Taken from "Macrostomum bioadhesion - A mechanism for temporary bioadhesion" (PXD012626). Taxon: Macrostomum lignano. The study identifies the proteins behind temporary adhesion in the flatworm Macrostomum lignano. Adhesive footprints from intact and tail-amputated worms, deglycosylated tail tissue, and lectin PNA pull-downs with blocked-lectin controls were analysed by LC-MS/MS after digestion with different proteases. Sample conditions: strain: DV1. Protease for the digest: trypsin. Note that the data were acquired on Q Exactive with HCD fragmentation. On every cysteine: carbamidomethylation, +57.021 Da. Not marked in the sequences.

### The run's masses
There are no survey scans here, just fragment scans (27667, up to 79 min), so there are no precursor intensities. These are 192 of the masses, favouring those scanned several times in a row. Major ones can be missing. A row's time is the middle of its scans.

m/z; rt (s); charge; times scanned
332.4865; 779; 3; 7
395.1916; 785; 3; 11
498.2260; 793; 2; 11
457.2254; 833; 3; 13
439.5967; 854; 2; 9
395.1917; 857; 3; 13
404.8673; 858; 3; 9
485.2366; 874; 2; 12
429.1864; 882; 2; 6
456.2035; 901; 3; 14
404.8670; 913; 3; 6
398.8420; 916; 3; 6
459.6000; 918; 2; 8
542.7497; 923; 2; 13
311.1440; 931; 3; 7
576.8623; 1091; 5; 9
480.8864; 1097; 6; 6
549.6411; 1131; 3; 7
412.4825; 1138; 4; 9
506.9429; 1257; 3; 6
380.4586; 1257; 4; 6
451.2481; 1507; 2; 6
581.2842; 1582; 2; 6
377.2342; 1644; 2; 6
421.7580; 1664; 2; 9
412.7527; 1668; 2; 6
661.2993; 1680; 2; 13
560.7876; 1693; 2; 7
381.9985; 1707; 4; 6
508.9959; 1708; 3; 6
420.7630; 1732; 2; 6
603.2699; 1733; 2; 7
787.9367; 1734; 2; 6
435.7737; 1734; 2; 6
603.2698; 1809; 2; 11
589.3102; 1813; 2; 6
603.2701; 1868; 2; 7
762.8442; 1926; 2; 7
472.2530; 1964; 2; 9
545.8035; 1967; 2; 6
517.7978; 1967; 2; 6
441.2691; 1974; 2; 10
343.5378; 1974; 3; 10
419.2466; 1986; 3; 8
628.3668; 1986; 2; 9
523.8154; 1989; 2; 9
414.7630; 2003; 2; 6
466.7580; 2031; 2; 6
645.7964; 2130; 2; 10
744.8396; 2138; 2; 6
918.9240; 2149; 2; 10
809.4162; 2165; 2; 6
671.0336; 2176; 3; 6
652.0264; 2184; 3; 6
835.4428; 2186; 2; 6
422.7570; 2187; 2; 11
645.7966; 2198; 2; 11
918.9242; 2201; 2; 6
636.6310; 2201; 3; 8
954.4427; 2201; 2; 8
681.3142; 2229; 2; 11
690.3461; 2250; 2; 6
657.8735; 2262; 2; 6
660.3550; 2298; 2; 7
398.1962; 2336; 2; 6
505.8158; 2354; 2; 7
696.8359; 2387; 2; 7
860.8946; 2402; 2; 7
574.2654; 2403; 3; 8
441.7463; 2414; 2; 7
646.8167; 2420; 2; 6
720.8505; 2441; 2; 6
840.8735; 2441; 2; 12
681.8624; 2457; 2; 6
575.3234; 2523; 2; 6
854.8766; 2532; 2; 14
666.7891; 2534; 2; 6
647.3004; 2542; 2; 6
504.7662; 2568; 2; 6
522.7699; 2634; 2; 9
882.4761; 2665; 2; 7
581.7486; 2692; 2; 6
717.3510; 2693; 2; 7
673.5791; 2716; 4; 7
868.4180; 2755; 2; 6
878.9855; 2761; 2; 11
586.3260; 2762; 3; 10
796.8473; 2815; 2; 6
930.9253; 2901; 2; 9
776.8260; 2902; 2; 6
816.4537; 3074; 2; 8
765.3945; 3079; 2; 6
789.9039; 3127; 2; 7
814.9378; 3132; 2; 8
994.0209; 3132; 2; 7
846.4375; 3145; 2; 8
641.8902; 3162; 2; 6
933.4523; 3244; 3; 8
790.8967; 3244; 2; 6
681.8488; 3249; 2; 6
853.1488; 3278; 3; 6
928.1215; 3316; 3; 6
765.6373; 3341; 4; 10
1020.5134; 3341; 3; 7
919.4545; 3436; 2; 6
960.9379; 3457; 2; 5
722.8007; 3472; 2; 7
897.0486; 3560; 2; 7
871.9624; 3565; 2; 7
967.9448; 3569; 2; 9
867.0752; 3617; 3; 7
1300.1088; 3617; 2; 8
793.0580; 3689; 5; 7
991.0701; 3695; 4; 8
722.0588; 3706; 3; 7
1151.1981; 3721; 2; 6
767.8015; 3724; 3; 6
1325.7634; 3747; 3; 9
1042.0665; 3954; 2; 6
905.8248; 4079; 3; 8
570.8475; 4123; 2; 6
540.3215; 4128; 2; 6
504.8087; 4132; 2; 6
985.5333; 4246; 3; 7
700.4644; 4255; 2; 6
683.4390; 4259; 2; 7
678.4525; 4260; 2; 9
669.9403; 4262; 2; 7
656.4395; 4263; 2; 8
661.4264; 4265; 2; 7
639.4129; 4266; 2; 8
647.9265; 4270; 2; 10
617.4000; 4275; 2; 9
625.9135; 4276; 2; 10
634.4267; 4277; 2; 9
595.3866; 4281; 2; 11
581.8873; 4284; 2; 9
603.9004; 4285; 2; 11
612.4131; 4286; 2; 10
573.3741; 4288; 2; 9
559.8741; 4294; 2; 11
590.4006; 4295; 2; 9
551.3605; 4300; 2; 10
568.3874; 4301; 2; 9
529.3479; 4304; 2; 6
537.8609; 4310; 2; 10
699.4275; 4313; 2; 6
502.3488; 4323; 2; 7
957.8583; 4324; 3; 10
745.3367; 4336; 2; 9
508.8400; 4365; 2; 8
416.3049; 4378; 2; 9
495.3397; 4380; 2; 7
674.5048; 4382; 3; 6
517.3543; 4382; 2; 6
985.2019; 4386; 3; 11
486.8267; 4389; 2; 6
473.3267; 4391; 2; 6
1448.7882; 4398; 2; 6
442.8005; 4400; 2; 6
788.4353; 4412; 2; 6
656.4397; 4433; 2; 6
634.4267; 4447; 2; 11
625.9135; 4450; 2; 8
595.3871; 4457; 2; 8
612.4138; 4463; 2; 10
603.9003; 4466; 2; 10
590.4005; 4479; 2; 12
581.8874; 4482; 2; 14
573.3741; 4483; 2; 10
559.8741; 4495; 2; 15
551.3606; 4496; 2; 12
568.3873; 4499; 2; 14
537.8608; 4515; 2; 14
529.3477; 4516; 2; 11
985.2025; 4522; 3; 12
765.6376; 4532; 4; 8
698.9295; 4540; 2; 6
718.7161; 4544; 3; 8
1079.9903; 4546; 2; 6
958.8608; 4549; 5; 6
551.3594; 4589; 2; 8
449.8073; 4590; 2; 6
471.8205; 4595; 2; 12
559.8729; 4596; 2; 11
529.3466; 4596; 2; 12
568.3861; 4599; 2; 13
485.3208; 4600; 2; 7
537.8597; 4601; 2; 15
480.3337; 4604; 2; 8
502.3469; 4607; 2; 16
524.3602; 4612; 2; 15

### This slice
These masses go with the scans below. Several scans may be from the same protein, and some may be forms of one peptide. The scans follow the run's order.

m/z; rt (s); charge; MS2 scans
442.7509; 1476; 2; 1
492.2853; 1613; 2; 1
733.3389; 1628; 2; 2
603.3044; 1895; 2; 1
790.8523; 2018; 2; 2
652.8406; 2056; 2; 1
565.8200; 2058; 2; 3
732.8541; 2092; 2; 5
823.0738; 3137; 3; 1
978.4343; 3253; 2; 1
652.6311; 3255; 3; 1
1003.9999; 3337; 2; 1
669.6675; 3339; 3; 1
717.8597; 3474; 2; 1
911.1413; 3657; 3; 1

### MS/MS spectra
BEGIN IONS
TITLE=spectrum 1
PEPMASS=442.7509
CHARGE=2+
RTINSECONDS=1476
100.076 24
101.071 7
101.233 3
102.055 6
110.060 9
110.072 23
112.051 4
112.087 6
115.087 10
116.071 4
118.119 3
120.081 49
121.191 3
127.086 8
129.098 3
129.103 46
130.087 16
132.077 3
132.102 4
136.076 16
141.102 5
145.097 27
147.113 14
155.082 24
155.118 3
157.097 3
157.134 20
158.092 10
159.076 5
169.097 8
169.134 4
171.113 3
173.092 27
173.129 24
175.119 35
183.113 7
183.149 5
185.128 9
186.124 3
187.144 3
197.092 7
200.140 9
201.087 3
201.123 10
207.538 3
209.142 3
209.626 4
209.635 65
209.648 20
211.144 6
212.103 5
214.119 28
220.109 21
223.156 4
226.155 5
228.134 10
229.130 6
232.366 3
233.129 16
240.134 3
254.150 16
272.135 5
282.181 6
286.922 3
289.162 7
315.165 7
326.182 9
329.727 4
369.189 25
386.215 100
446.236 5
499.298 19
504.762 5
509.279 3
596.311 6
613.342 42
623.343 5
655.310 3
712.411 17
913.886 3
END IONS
Marked peaks:
y1 +R: 175.119
y3 +GG: 289.162
y4 +P: 386.215
y5 +L: 499.298
y6 +N: 613.342
y7 +V: 712.411
b2 +AT: 173.092
y1-NH3: 158.092
y3-NH3: 272.135
y4-NH3: 369.189
y6-NH3: 596.311
b2-H2O: 155.082
b3-H2O: 254.150
a2: 145.097
PGG internal: 212.103
TVN internal: 315.165
imm R-NH3: 112.087
Candidate peptides:
1. ATVNLPGGR (very strong, 99%)
Source protein: 40S ribosomal protein S30 (A0A1I8G414)

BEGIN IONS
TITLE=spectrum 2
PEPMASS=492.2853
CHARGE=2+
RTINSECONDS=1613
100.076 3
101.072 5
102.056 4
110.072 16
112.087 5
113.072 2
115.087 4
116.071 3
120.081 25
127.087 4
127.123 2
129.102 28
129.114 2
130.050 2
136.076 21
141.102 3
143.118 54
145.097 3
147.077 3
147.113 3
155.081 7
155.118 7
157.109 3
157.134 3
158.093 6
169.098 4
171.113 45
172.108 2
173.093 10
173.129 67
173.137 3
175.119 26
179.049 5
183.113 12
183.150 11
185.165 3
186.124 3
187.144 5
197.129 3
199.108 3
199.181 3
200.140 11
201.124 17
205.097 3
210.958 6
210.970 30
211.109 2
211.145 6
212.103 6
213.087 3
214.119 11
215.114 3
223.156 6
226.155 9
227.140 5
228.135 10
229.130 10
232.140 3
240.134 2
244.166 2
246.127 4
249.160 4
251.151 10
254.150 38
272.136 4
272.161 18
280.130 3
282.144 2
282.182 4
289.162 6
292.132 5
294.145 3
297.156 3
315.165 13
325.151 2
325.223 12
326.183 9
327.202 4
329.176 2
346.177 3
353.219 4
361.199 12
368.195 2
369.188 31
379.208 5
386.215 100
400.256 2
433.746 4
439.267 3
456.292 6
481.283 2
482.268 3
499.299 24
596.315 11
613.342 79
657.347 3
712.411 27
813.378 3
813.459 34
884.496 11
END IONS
Compared with scan 1, this peptide measures about 99.07 Da heavier. The peaks in common include that scan's y1, y3, y4, y5, y6 and y7. Moved by the same mass: scan 1's b2 to 272.161 (b3 here).
Marked peaks:
y1 +R: 175.119
y2 +G: 232.140
y3 +G: 289.162
y4 +P: 386.215
y5 +L: 499.299
y6 +N: 613.342
y7 +V: 712.411
y8 +T: 813.459
y9 +A: 884.496
b2 +VA: 171.113
b3 +T: 272.161
y1-H2O: 157.109
y1-NH3: 158.093
y2-NH3: 215.114
y3-NH3: 272.136
y4-NH3: 369.188
y5-NH3: 482.268
y6-NH3: 596.315
y9-H2O++: 433.746
b3-H2O: 254.150
b4-H2O: 353.219
a2: 143.118
a3: 244.166
PG-CO internal: 127.087
AT-CO internal: 145.097
PG internal: 155.081
AT internal: 173.093
TV-CO internal: 173.129
TV-H2O internal: 183.113
LP-CO internal: 183.150
VN-CO internal: 186.124
NL-CO internal: 200.140
TV internal: 201.124
LP internal: 211.145
PGG internal: 212.103
VN internal: 214.119
NL internal: 228.135
TVN-H2O internal: 297.156
TVN internal: 315.165
VNL internal: 327.202
imm R-NH3: 112.087
imm R: 129.114
Candidate peptides:
1. VATVNLPGGR (very strong, 99%)
Source protein: 40S ribosomal protein S30 (A0A1I8G414)

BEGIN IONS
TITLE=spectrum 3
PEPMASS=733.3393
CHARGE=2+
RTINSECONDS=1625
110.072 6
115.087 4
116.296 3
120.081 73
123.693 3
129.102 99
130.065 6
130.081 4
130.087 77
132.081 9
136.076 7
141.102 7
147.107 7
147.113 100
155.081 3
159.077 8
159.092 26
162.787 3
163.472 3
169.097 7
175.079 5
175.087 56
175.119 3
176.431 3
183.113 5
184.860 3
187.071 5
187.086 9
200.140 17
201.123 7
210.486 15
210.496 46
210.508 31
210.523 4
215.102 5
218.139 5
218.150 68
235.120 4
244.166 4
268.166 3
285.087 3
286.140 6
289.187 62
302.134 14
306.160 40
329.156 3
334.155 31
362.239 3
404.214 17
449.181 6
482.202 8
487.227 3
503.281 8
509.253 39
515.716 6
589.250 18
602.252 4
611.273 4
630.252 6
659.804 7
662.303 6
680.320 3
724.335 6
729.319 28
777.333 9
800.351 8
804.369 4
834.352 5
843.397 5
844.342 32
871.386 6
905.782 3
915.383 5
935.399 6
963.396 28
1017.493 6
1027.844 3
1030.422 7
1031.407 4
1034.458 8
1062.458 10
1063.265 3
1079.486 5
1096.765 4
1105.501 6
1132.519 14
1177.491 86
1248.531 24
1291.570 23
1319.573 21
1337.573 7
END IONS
Marked peaks:
y1 +K: 147.113
y2 +A: 218.150
y3 +A: 289.187
y4 +D: 404.214
y5 +V: 503.281
y8 +DGE: 804.369
y10 +GR: 1017.493
y10++: 509.253
y11 +D: 1132.519
y12++ +W: 659.804
b2 +FW: 334.155
b3 +D: 449.181
b5 +GR: 662.303
b6 +D: 777.333
b7 +G: 834.352
b8 +E: 963.396
b8++: 482.202
b9 +V: 1062.458
b10 +D: 1177.491
b10++: 589.250
b11 +A: 1248.531
b12 +A: 1319.573
y1-H2O: 129.102
y1-NH3: 130.087
y2-H2O: 200.140
y2-NH3: 201.123
a2: 306.160
a8: 935.399
a12: 1291.570
precursor-H2O++: 724.335
GE-CO internal: 159.077
GE internal: 187.071
VD internal: 215.102
GEV internal: 286.140
DGR internal: 329.156
imm F: 120.081
imm W: 159.092
Candidate peptides:
1. FWDGRDGEVDAAK (very strong, 99%)
Source protein: EF-hand domain-containing protein (BOX15_Mlig029894g3, A0A267GMP6)

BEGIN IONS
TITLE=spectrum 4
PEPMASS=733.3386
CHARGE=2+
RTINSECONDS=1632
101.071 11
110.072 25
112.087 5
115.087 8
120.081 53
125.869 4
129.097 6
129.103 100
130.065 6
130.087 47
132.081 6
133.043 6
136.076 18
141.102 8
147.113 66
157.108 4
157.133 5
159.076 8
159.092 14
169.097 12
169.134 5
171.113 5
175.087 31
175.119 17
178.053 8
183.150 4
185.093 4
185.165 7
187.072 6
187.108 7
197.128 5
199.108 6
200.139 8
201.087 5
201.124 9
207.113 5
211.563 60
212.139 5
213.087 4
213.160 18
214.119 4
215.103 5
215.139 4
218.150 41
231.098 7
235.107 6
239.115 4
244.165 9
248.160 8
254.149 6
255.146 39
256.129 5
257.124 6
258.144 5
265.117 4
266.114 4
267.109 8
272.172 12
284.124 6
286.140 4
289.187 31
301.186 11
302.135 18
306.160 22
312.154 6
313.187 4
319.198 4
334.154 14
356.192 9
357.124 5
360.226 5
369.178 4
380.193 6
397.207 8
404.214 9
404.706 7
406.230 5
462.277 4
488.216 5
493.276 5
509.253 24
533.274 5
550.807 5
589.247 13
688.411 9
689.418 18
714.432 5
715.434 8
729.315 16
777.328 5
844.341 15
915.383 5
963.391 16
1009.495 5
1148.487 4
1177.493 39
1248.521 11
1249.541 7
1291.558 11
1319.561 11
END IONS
Same precursor as scan 3 and at about the same time. The peaks in common include scan 3's b10++, b11, b12, y1, y2, y3, y4 and y10++.
Marked peaks:
y1 +K: 147.113
y2 +A: 218.150
y3 +A: 289.187
y4 +D: 404.214
y10++: 509.253
b2 +FW: 334.154
b6: 777.328
b8 +GE: 963.391
b10 +VD: 1177.493
b10++: 589.247
b11 +A: 1248.521
b12 +A: 1319.561
y1-H2O: 129.103
y1-NH3: 130.087
y2-H2O: 200.139
y2-NH3: 201.124
a2: 306.160
GEV internal: 286.140
imm R-NH3: 112.087
imm F: 120.081
imm W: 159.092
Candidate peptides:
1. FWDGRDGEVDAAK (very strong, 98%)
Source protein: EF-hand domain-containing protein (BOX15_Mlig029894g3, A0A267GMP6)

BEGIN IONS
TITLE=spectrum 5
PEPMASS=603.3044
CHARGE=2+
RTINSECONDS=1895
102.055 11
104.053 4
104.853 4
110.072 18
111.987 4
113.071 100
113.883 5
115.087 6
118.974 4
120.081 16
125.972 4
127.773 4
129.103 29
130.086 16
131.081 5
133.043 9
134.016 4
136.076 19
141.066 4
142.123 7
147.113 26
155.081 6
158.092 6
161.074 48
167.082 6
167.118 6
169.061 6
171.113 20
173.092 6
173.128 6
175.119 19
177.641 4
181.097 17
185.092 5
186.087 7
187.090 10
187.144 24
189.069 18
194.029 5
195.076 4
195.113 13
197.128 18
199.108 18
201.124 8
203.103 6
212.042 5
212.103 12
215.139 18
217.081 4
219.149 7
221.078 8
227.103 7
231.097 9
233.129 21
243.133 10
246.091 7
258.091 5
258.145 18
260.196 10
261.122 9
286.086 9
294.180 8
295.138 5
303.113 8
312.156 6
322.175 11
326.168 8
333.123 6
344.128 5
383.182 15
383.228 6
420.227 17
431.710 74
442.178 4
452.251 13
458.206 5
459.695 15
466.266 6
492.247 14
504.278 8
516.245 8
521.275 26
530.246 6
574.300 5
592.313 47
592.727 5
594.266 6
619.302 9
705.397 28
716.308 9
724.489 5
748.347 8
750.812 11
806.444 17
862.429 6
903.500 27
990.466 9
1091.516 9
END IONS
Marked peaks:
y1 +K: 147.113
y2 +L: 260.196
y3 +C: 420.227
y4 +T: 521.275
y5 +A: 592.313
y6 +I: 705.397
y7 +T: 806.444
y8 +P: 903.500
y8++: 452.251
b2 +GM: 189.069
b3 +N: 303.113
y1-H2O: 129.103
y1-NH3: 130.086
y5-H2O: 574.300
b3-NH3: 286.086
a2: 161.074
ATC internal: 333.123
PTIA internal: 383.228
imm M: 104.053
imm C(cam): 133.043
Candidate peptides:
1. GMNPTIATCLK (very strong, 99%)
Source protein: EF-hand domain-containing protein (BOX15_Mlig029894g3, A0A267GMP6)

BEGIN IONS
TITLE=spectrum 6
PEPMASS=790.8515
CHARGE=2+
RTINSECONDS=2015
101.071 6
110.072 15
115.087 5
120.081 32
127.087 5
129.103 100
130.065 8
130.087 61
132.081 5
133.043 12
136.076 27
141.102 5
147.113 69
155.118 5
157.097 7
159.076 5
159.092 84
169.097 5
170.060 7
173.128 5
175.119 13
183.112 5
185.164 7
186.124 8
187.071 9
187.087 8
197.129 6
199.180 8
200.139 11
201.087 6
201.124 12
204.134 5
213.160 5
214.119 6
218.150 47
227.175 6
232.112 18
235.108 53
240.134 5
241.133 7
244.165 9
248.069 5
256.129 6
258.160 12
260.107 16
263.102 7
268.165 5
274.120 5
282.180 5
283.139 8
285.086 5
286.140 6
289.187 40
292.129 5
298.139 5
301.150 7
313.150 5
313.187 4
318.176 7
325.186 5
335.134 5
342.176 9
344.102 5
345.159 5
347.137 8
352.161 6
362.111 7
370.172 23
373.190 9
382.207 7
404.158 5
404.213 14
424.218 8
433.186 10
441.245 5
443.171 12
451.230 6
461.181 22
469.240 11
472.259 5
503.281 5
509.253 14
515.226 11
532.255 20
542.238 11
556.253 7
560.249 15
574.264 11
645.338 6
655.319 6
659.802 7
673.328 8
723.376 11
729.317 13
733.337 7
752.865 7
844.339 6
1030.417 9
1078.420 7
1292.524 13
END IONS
Relative to scan 3, this peptide measures about 115.02 Da heavier. The peaks in common include scan 3's y1, y2, y3, y4, y5, y10++ and y12++. Shifted by that mass: scan 3's b8 to 1078.420 (b9 here), b10 to 1292.524 (b11 here).
Marked peaks:
y1 +K: 147.113
y2 +A: 218.150
y3 +A: 289.187
y4 +D: 404.213
y5 +V: 503.281
y10++: 509.253
y12++ +WD: 659.802
y13++ +F: 733.337
b2 +DF: 263.102
b9: 1078.420
b11 +VD: 1292.524
y1-H2O: 129.103
y1-NH3: 130.087
y2-H2O: 200.139
y2-NH3: 201.124
a2: 235.108
GEV internal: 286.140
imm F: 120.081
imm W: 159.092
Candidate peptides:
1. DFWDGRDGEVDAAK (very strong, 98%)
Source protein: EF-hand domain-containing protein (BOX15_Mlig029894g3, A0A267GMP6)

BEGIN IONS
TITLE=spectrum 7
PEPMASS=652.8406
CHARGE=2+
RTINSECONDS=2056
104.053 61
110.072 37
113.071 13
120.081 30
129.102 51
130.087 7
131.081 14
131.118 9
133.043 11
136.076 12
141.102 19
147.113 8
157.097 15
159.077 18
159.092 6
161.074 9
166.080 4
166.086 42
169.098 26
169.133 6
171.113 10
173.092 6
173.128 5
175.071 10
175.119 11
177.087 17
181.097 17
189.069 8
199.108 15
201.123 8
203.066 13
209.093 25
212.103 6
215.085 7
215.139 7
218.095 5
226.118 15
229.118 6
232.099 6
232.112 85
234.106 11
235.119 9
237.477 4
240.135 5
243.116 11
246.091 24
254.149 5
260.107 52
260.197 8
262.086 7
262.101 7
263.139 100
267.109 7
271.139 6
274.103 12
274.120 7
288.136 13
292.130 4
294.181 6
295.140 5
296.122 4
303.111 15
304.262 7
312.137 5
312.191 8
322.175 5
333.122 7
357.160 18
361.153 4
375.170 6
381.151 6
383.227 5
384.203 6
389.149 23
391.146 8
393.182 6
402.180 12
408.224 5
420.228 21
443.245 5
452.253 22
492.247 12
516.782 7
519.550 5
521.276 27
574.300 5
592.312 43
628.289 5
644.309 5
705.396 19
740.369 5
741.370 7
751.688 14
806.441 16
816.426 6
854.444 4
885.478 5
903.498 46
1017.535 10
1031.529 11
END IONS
Compared with scan 5, the neutral mass is about 99.07 Da heavier. Shared peaks include that scan's y2, y3, y4, y5, y6, y7, y8 and y8++. Shifted by that mass: that scan's b2 to 288.136 (b3 here), b3 to 402.180 (b4 here).
Marked peaks:
y1 +K: 147.113
y2 +L: 260.197
y3 +C: 420.228
y4 +T: 521.276
y5 +A: 592.312
y6 +I: 705.396
y7 +T: 806.441
y8 +P: 903.498
y8++: 452.253
y9 +N: 1017.535
b2 +VG: 157.097
b3 +M: 288.136
b4 +N: 402.180
y1-NH3: 130.087
y5-H2O: 574.300
y8-H2O: 885.478
y8-H2O++: 443.245
a2: 129.102
PTI-H2O internal: 294.181
GMN internal: 303.111
PTI internal: 312.191
ATC internal: 333.122
TCL-H2O internal: 357.160
TCL internal: 375.170
PTIA internal: 383.227
PTIATC internal: 644.309
imm M: 104.053
imm C(cam): 133.043
Candidate peptides:
1. VGMNPTIATCLK (very strong, 99%)
Source protein: EF-hand domain-containing protein (BOX15_Mlig029894g3, A0A267GMP6)

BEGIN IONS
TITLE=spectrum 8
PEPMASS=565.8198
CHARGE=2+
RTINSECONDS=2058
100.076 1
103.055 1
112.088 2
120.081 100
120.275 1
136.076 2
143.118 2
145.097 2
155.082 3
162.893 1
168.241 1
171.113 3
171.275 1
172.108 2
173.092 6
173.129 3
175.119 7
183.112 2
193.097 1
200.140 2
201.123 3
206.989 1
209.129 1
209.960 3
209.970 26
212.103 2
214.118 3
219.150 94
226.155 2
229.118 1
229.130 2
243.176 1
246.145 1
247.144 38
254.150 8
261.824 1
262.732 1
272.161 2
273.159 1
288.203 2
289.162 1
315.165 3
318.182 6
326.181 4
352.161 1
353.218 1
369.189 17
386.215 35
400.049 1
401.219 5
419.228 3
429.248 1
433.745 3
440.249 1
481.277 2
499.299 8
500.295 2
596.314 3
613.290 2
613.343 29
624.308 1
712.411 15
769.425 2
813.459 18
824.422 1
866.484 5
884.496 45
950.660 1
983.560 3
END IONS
Relative to scan 2, this peptide measures about 147.07 Da heavier. Shared peaks include scan 2's y1, y3, y4, y5, y6, y7, y8 and y9. Moved by the same mass: that scan's b2 to 318.182 (b3 here), b3 to 419.228 (b4 here).
Marked peaks:
y1 +R: 175.119
y3 +GG: 289.162
y4 +P: 386.215
y5 +L: 499.299
y6 +N: 613.343
y7 +V: 712.411
y8 +T: 813.459
y9 +A: 884.496
y10 +V: 983.560
b2 +FV: 247.144
b3 +A: 318.182
b4 +T: 419.228
y4-NH3: 369.189
y6-NH3: 596.314
y9-H2O: 866.484
y9-H2O++: 433.745
b4-H2O: 401.219
a2: 219.150
VA-CO internal: 143.118
AT-CO internal: 145.097
PG internal: 155.082
VA internal: 171.113
AT internal: 173.092
TV-CO internal: 173.129
TV-H2O internal: 183.112
TV internal: 201.123
PGG internal: 212.103
VN internal: 214.118
VAT-H2O internal: 254.150
VAT internal: 272.161
TVN internal: 315.165
imm R-NH3: 112.088
imm F: 120.081
Candidate peptides:
1. FVATVNLPGGR (very strong, 99%)
Source protein: 40S ribosomal protein S30 (A0A1I8G414)

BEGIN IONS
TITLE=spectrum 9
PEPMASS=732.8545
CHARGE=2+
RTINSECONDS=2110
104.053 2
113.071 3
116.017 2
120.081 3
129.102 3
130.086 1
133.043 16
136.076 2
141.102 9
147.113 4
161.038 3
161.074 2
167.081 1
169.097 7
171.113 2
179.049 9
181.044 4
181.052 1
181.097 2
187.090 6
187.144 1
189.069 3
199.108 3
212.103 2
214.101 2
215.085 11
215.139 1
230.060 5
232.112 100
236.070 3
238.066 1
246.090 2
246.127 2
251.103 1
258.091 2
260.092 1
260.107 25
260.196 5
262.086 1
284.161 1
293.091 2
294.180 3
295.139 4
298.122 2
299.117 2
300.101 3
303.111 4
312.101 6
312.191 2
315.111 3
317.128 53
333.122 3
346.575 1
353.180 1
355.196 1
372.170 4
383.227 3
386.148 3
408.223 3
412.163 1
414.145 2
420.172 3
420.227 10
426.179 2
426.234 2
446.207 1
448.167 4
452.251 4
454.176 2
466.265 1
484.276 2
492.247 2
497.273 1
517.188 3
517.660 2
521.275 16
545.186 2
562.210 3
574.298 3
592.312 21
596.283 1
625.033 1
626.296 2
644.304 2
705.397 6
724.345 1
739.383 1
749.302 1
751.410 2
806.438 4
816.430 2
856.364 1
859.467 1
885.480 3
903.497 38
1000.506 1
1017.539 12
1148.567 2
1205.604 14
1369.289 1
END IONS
Compared with scan 7, this peptide measures about 160.03 Da heavier. Recurring here: that scan's y3, y4, y5, y6, y7, y8, y8++ and y9. Moved by the same mass: scan 7's b2 to 317.128 (b3 here), b3 to 448.167 (b4 here), b4 to 562.210 (b5 here).
Marked peaks:
y1 +K: 147.113
y2 +L: 260.196
y3 +C: 420.227
y4 +T: 521.275
y5 +A: 592.312
y6 +I: 705.397
y7 +T: 806.438
y8 +P: 903.497
y8++: 452.251
y9 +N: 1017.539
y10 +M: 1148.567
y11 +G: 1205.604
b2 +CV: 260.107
b3 +G: 317.128
b4 +M: 448.167
b5 +N: 562.210
y1-H2O: 129.102
y1-NH3: 130.086
y5-H2O: 574.298
y8-H2O: 885.480
y9-NH3: 1000.506
b3-H2O: 299.117
b5-NH3: 545.186
b8-NH3: 856.364
a1: 133.043
a2: 232.112
a4: 420.172
precursor-NH3++: 724.345
GM-CO internal: 161.074
PT-CO internal: 171.113
PT-H2O internal: 181.097
TI-CO internal: 187.144
GM internal: 189.069
PT internal: 199.108
NP internal: 212.103
TI internal: 215.139
MN internal: 246.090
TC internal: 262.086
PTI-H2O internal: 294.180
GMN internal: 303.111
PTI internal: 312.191
ATC-H2O internal: 315.111
ATC internal: 333.122
PTIA internal: 383.227
NPTI internal: 426.234
IATC internal: 446.207
PTIAT internal: 484.276
PTIATC internal: 644.304
imm M: 104.053
Candidate peptides:
1. CVGMNPTIATCLK (very strong, 99%)
Source protein: EF-hand domain-containing protein (BOX15_Mlig029894g3, A0A267GMP6)

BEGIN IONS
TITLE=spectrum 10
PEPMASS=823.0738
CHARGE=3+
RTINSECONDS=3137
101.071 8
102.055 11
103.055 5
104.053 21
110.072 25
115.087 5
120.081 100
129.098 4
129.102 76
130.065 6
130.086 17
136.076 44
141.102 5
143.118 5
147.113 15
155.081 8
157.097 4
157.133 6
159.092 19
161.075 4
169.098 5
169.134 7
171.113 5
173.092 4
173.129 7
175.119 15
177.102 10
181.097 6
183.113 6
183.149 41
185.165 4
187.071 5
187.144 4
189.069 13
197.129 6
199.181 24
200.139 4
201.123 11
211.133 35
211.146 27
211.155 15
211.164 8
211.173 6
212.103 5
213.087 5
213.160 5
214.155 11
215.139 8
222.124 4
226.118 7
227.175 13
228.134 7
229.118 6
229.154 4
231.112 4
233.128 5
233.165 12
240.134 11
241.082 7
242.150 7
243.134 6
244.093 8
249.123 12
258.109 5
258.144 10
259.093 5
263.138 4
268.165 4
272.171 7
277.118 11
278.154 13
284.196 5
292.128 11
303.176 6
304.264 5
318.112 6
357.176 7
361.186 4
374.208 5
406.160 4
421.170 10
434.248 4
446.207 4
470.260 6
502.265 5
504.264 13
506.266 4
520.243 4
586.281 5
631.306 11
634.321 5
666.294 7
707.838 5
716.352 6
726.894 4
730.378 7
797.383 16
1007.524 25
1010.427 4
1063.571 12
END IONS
Marked peaks:
y1 +K: 147.113
y2 +M: 278.154
y4 +EV: 506.266
y5 +Q: 634.321
y6 +Y: 797.383
y8 +PI: 1007.524
y8++: 504.264
b2 +MG: 189.069
b3 +E: 318.112
b4 +K: 446.207
b6 +GY: 666.294
y1-H2O: 129.102
y1-NH3: 130.086
a2: 161.075
QEV internal: 357.176
PIY internal: 374.208
FEE internal: 406.160
YQE internal: 421.170
PIYQ internal: 502.265
YQEV internal: 520.243
PIYQE internal: 631.306
PIYQEV internal: 730.378
imm Q: 101.071
imm E: 102.055
imm M: 104.053
imm F: 120.081
imm Y: 136.076
Candidate peptides:
1. MGEKGYKFEEFLPIYQEVMK at M+1 (very strong, 99%)
Source protein: EF-hand domain-containing protein (BOX15_Mlig029894g3, A0A267GMP6)

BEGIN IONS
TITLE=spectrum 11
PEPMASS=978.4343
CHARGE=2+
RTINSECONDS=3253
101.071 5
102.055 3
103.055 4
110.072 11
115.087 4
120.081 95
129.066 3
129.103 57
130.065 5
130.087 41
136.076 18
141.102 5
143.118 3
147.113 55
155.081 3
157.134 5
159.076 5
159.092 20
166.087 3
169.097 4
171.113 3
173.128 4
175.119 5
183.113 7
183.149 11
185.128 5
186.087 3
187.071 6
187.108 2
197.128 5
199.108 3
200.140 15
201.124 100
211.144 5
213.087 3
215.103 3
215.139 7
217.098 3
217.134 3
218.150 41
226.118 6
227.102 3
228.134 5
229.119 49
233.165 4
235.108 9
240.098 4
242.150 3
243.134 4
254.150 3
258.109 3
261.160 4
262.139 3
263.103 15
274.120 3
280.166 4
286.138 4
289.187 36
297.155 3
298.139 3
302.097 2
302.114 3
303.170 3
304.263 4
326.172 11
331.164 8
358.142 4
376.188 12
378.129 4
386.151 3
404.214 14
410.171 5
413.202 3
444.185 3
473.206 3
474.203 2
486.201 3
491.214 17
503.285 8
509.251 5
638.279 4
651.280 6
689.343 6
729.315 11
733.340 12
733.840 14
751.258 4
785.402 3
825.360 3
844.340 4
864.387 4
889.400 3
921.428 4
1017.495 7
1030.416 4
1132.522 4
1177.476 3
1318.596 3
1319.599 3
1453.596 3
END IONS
Against scan 6, this peptide measures about 375.17 Da heavier. Recurring here: that scan's y1, y2, y3, y4, y5, y10++ and y13++. Shifted by that mass: that scan's b2 to 638.279 (b5 here), b9 to 1453.596 (b12 here).
Marked peaks:
y1 +K: 147.113
y2 +A: 218.150
y3 +A: 289.187
y4 +D: 404.214
y5 +V: 503.285
y7 +GE: 689.343
y10 +GRD: 1017.495
y10++: 509.251
y11 +D: 1132.522
y12 +W: 1318.596
y13++ +F: 733.340
y15++ +FD: 864.387
b2 +DL: 229.119
b3 +F: 376.188
b4 +D: 491.214
b5 +F: 638.279
b12: 1453.596
y1-H2O: 129.103
y1-NH3: 130.087
y2-H2O: 200.140
b4-H2O: 473.206
a2: 201.124
GE-CO internal: 159.076
GE internal: 187.071
VD-CO internal: 187.108
VD internal: 215.103
LF-CO internal: 233.165
FD-CO internal: 235.108
DAA internal: 258.109
LF internal: 261.160
FD internal: 263.103
WD-CO internal: 274.120
GEV internal: 286.138
DGE internal: 302.097
WD internal: 302.114
FDF internal: 410.171
DGRD internal: 444.185
imm E: 102.055
imm F: 120.081
imm W: 159.092
y13++ 13C: 733.840
y12 13C: 1319.599
Candidate peptides:
1. DLFDFWDGRDGEVDAAK (strong, 90%)
Source protein: EF-hand domain-containing protein (BOX15_Mlig029894g3, A0A267GMP6)

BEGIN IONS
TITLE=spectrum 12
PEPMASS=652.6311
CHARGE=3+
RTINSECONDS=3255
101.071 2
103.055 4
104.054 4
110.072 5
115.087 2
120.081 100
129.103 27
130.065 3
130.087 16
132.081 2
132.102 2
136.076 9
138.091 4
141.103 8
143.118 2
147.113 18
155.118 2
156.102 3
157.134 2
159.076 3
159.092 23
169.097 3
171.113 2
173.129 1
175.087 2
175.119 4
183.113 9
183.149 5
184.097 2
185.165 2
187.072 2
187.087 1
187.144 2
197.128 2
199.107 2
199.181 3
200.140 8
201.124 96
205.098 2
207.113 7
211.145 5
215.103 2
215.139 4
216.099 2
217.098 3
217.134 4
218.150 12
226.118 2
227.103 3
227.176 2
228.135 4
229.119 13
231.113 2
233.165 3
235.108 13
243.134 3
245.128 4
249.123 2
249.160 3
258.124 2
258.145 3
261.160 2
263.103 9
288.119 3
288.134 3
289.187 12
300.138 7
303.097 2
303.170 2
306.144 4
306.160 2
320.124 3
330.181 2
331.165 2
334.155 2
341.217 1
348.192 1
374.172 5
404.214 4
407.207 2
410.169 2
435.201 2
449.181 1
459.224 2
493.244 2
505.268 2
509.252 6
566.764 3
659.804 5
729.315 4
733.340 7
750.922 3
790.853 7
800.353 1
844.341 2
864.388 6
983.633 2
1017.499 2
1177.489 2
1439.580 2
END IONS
Same neutral mass as scan 11, at another charge and at about the same time. The peaks in common include that scan's y1, y2, y3, y4, y10, y10++, y13++ and y15++.
Marked peaks:
y1 +K: 147.113
y2 +A: 218.150
y3 +A: 289.187
y4 +D: 404.214
y10: 1017.499
y10++: 509.252
y11++ +D: 566.764
y12++ +W: 659.804
y13++ +F: 733.340
y14++ +D: 790.853
y15++ +F: 864.388
b2 +DL: 229.119
y1-H2O: 129.103
y1-NH3: 130.087
y2-H2O: 200.140
a2: 201.124
a3: 348.192
GE-CO internal: 159.076
GE internal: 187.072
VD internal: 215.103
LF-CO internal: 233.165
FD-CO internal: 235.108
LF internal: 261.160
FD internal: 263.103
FW-CO internal: 306.160
FW internal: 334.155
FDF internal: 410.169
DFW internal: 449.181
imm F: 120.081
imm W: 159.092
Candidate peptides:
1. DLFDFWDGRDGEVDAAK (very strong, 99%)
Source protein: EF-hand domain-containing protein (BOX15_Mlig029894g3, A0A267GMP6)

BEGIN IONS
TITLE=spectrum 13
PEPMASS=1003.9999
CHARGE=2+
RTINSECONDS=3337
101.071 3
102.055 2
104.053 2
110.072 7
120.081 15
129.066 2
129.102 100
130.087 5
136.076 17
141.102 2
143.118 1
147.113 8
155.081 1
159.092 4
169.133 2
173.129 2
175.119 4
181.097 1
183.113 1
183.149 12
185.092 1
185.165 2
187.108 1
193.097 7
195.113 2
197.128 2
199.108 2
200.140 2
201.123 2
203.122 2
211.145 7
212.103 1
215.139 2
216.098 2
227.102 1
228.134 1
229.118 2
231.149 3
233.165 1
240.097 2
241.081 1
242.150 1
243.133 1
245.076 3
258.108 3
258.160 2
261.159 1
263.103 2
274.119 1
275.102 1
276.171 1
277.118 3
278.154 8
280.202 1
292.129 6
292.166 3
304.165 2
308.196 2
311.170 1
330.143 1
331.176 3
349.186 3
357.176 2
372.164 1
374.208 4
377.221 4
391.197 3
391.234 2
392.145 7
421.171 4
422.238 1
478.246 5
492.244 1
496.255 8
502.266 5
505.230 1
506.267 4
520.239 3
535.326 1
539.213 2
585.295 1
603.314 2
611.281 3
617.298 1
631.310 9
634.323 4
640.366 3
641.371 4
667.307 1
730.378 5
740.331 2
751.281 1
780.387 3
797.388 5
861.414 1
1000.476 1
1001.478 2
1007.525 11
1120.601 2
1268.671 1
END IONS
Marked peaks:
y1 +K: 147.113
y2 +M: 278.154
y3 +V: 377.221
y4 +E: 506.267
y5 +Q: 634.323
y6 +Y: 797.388
y8 +PI: 1007.525
y9 +L: 1120.601
b3 +GYK: 349.186
b4 +F: 496.255
b5 +D: 611.281
b6 +E: 740.331
b8 +FL: 1000.476
y1-H2O: 129.102
y1-NH3: 130.087
y5-NH3: 617.298
b3-H2O: 331.176
b4-H2O: 478.246
a2: 193.097
QEV internal: 357.176
PIY internal: 374.208
KFD internal: 391.197
FDE internal: 392.145
YQE internal: 421.171
PIYQ internal: 502.266
DEFL internal: 505.230
KFDE internal: 520.239
FDEF internal: 539.213
PIYQE internal: 631.310
PIYQEV internal: 730.378
imm Q: 101.071
imm E: 102.055
imm M: 104.053
imm F: 120.081
imm Y: 136.076
Candidate peptides:
1. GYKFDEFLPIYQEVMK (very strong, 99%)
Source protein: a variant or close relative of EF-hand domain-containing protein (BOX15_Mlig029894g3, A0A267GMP6)

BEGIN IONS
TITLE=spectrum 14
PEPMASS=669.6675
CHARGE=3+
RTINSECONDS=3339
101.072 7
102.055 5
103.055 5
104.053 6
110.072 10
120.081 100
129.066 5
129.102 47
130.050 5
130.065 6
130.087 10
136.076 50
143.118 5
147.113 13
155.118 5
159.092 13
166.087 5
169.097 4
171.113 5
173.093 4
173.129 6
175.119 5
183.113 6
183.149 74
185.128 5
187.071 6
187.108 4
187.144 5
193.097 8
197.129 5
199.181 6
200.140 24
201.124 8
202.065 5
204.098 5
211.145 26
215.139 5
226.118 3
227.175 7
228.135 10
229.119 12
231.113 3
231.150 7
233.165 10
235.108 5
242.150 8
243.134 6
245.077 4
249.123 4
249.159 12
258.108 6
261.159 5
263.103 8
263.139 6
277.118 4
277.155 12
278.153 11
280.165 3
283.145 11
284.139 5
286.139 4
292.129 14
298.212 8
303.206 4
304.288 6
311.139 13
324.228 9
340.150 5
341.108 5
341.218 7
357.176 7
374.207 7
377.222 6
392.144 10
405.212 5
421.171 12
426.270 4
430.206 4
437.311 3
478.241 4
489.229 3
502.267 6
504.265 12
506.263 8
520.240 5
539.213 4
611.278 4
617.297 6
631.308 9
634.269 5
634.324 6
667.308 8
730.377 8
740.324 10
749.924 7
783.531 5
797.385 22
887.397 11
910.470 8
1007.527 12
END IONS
The same neutral mass as scan 13, at another charge and at about the same time. Recurring here: scan 13's b6, y1, y2, y3, y4, y5, y6 and y8.
Marked peaks:
y1 +K: 147.113
y2 +M: 278.153
y3 +V: 377.222
y4 +E: 506.263
y5 +Q: 634.324
y6 +Y: 797.385
y7 +I: 910.470
y8 +P: 1007.527
y8++: 504.265
b5: 611.278
b6 +E: 740.324
b7 +F: 887.397
y1-H2O: 129.102
y1-NH3: 130.087
y5-NH3: 617.297
b4-H2O: 478.241
a2: 193.097
LPI internal: 324.228
QEV internal: 357.176
PIY internal: 374.207
FDE internal: 392.144
IYQ internal: 405.212
YQE internal: 421.171
PIYQ internal: 502.267
KFDE internal: 520.240
FDEF internal: 539.213
PIYQE internal: 631.308
PIYQEV internal: 730.377
imm Q: 101.072
imm E: 102.055
imm M: 104.053
imm F: 120.081
imm Y: 136.076
Candidate peptides:
1. GYKFDEFLPIYQEVMK (very strong, 99%)
Source protein: a variant or close relative of EF-hand domain-containing protein (BOX15_Mlig029894g3, A0A267GMP6)

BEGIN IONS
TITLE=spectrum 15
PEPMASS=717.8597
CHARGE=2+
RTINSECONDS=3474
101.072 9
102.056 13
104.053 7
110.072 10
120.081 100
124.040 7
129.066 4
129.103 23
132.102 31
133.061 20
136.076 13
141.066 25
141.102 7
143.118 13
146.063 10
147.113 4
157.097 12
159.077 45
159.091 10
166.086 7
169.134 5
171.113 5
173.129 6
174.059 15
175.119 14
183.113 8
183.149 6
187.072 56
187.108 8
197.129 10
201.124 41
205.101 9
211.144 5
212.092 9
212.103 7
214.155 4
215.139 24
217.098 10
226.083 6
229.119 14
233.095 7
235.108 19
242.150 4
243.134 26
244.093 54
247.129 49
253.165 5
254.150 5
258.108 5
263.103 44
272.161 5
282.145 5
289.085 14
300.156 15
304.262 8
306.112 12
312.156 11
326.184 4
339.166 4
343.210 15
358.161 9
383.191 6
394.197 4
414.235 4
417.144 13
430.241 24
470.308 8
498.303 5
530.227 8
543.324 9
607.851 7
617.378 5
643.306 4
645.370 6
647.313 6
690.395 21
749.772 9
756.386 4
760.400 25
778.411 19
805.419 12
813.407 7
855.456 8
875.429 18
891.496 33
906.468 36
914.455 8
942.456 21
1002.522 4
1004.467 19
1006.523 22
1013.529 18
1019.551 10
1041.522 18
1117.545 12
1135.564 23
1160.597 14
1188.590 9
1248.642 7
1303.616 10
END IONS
Marked peaks:
y1 +L: 132.102
y2 +D: 247.129
y3 +F: 394.197
y6 +REV: 778.411
y7 +I: 891.496
y8 +D: 1006.523
y9 +E: 1135.564
y10 +I: 1248.642
b2 +GE: 187.072
b3 +I: 300.156
b7: 813.407
b8 +E: 942.456
b9 +V: 1041.522
b10 +F: 1188.590
b11 +D: 1303.616
y2-H2O: 229.119
y6-H2O: 760.400
y9-H2O: 1117.545
b3-H2O: 282.145
b11-H2O++: 643.306
a2: 159.077
a3: 272.161
a8: 914.455
a9: 1013.529
a10: 1160.597
IED internal: 358.161
IREV internal: 498.303
imm E: 102.056
imm F: 120.081
Candidate peptides:
1. GEIEDIREVFDL (very strong, 99%)
Source protein: EF-hand domain-containing protein (BOX15_Mlig029894g3, A0A267GMP6)

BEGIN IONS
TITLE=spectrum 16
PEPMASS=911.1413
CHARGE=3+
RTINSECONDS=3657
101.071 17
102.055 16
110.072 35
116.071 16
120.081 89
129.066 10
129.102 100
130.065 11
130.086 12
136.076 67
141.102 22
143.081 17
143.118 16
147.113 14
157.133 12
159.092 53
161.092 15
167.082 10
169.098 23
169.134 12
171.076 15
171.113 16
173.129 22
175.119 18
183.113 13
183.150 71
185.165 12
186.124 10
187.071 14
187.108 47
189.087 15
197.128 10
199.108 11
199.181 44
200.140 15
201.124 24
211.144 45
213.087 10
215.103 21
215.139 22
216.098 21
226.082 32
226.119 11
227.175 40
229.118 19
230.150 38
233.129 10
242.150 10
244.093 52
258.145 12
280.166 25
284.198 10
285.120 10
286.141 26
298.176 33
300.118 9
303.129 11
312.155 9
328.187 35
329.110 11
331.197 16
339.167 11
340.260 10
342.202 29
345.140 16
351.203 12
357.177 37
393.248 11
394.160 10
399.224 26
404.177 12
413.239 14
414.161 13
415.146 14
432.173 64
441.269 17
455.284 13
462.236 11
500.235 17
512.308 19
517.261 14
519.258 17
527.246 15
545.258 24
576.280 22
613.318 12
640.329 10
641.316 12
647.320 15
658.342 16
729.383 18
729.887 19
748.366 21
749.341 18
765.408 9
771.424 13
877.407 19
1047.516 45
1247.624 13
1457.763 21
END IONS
Marked peaks: none
Candidate peptides: no peptide assigned

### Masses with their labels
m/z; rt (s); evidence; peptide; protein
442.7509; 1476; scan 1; ATVNLPGGR; 40S ribosomal protein S30 (A0A1I8G414)
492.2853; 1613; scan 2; VATVNLPGGR; 40S ribosomal protein S30 (A0A1I8G414)
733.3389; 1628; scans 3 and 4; FWDGRDGEVDAAK; EF-hand domain-containing protein (A0A267GMP6)
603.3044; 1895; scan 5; GMNPTIATCLK; EF-hand domain-containing protein (A0A267GMP6)
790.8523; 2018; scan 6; DFWDGRDGEVDAAK; EF-hand domain-containing protein (A0A267GMP6)
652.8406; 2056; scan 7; VGMNPTIATCLK; EF-hand domain-containing protein (A0A267GMP6)
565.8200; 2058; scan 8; FVATVNLPGGR; 40S ribosomal protein S30 (A0A1I8G414)
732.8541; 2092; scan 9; CVGMNPTIATCLK; EF-hand domain-containing protein (A0A267GMP6)
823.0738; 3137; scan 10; MGEKGYKFEEFLPIYQEVMK at M+1; EF-hand domain-containing protein (A0A267GMP6)
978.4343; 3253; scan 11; DLFDFWDGRDGEVDAAK; EF-hand domain-containing protein (A0A267GMP6)
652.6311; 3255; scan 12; DLFDFWDGRDGEVDAAK; EF-hand domain-containing protein (A0A267GMP6)
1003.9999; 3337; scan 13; GYKFDEFLPIYQEVMK; a variant or close relative of EF-hand domain-containing protein (A0A267GMP6)
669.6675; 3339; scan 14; GYKFDEFLPIYQEVMK; a variant or close relative of EF-hand domain-containing protein (A0A267GMP6)
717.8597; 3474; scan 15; GEIEDIREVFDL; EF-hand domain-containing protein (A0A267GMP6)
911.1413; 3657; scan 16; no label; -

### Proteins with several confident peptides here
- Scans 1, 2 and 8: 3 peptides of 40S ribosomal protein S30 (A0A1I8G414). These scans cover residues 137-147 of its 155 residues.
- Scans 3, 4, 5, 6, 7, 9, 10, 11, 12, 13, 14 and 15: 9 peptides of EF-hand domain-containing protein (BOX15_Mlig029894g3, A0A267GMP6) or of its close relatives.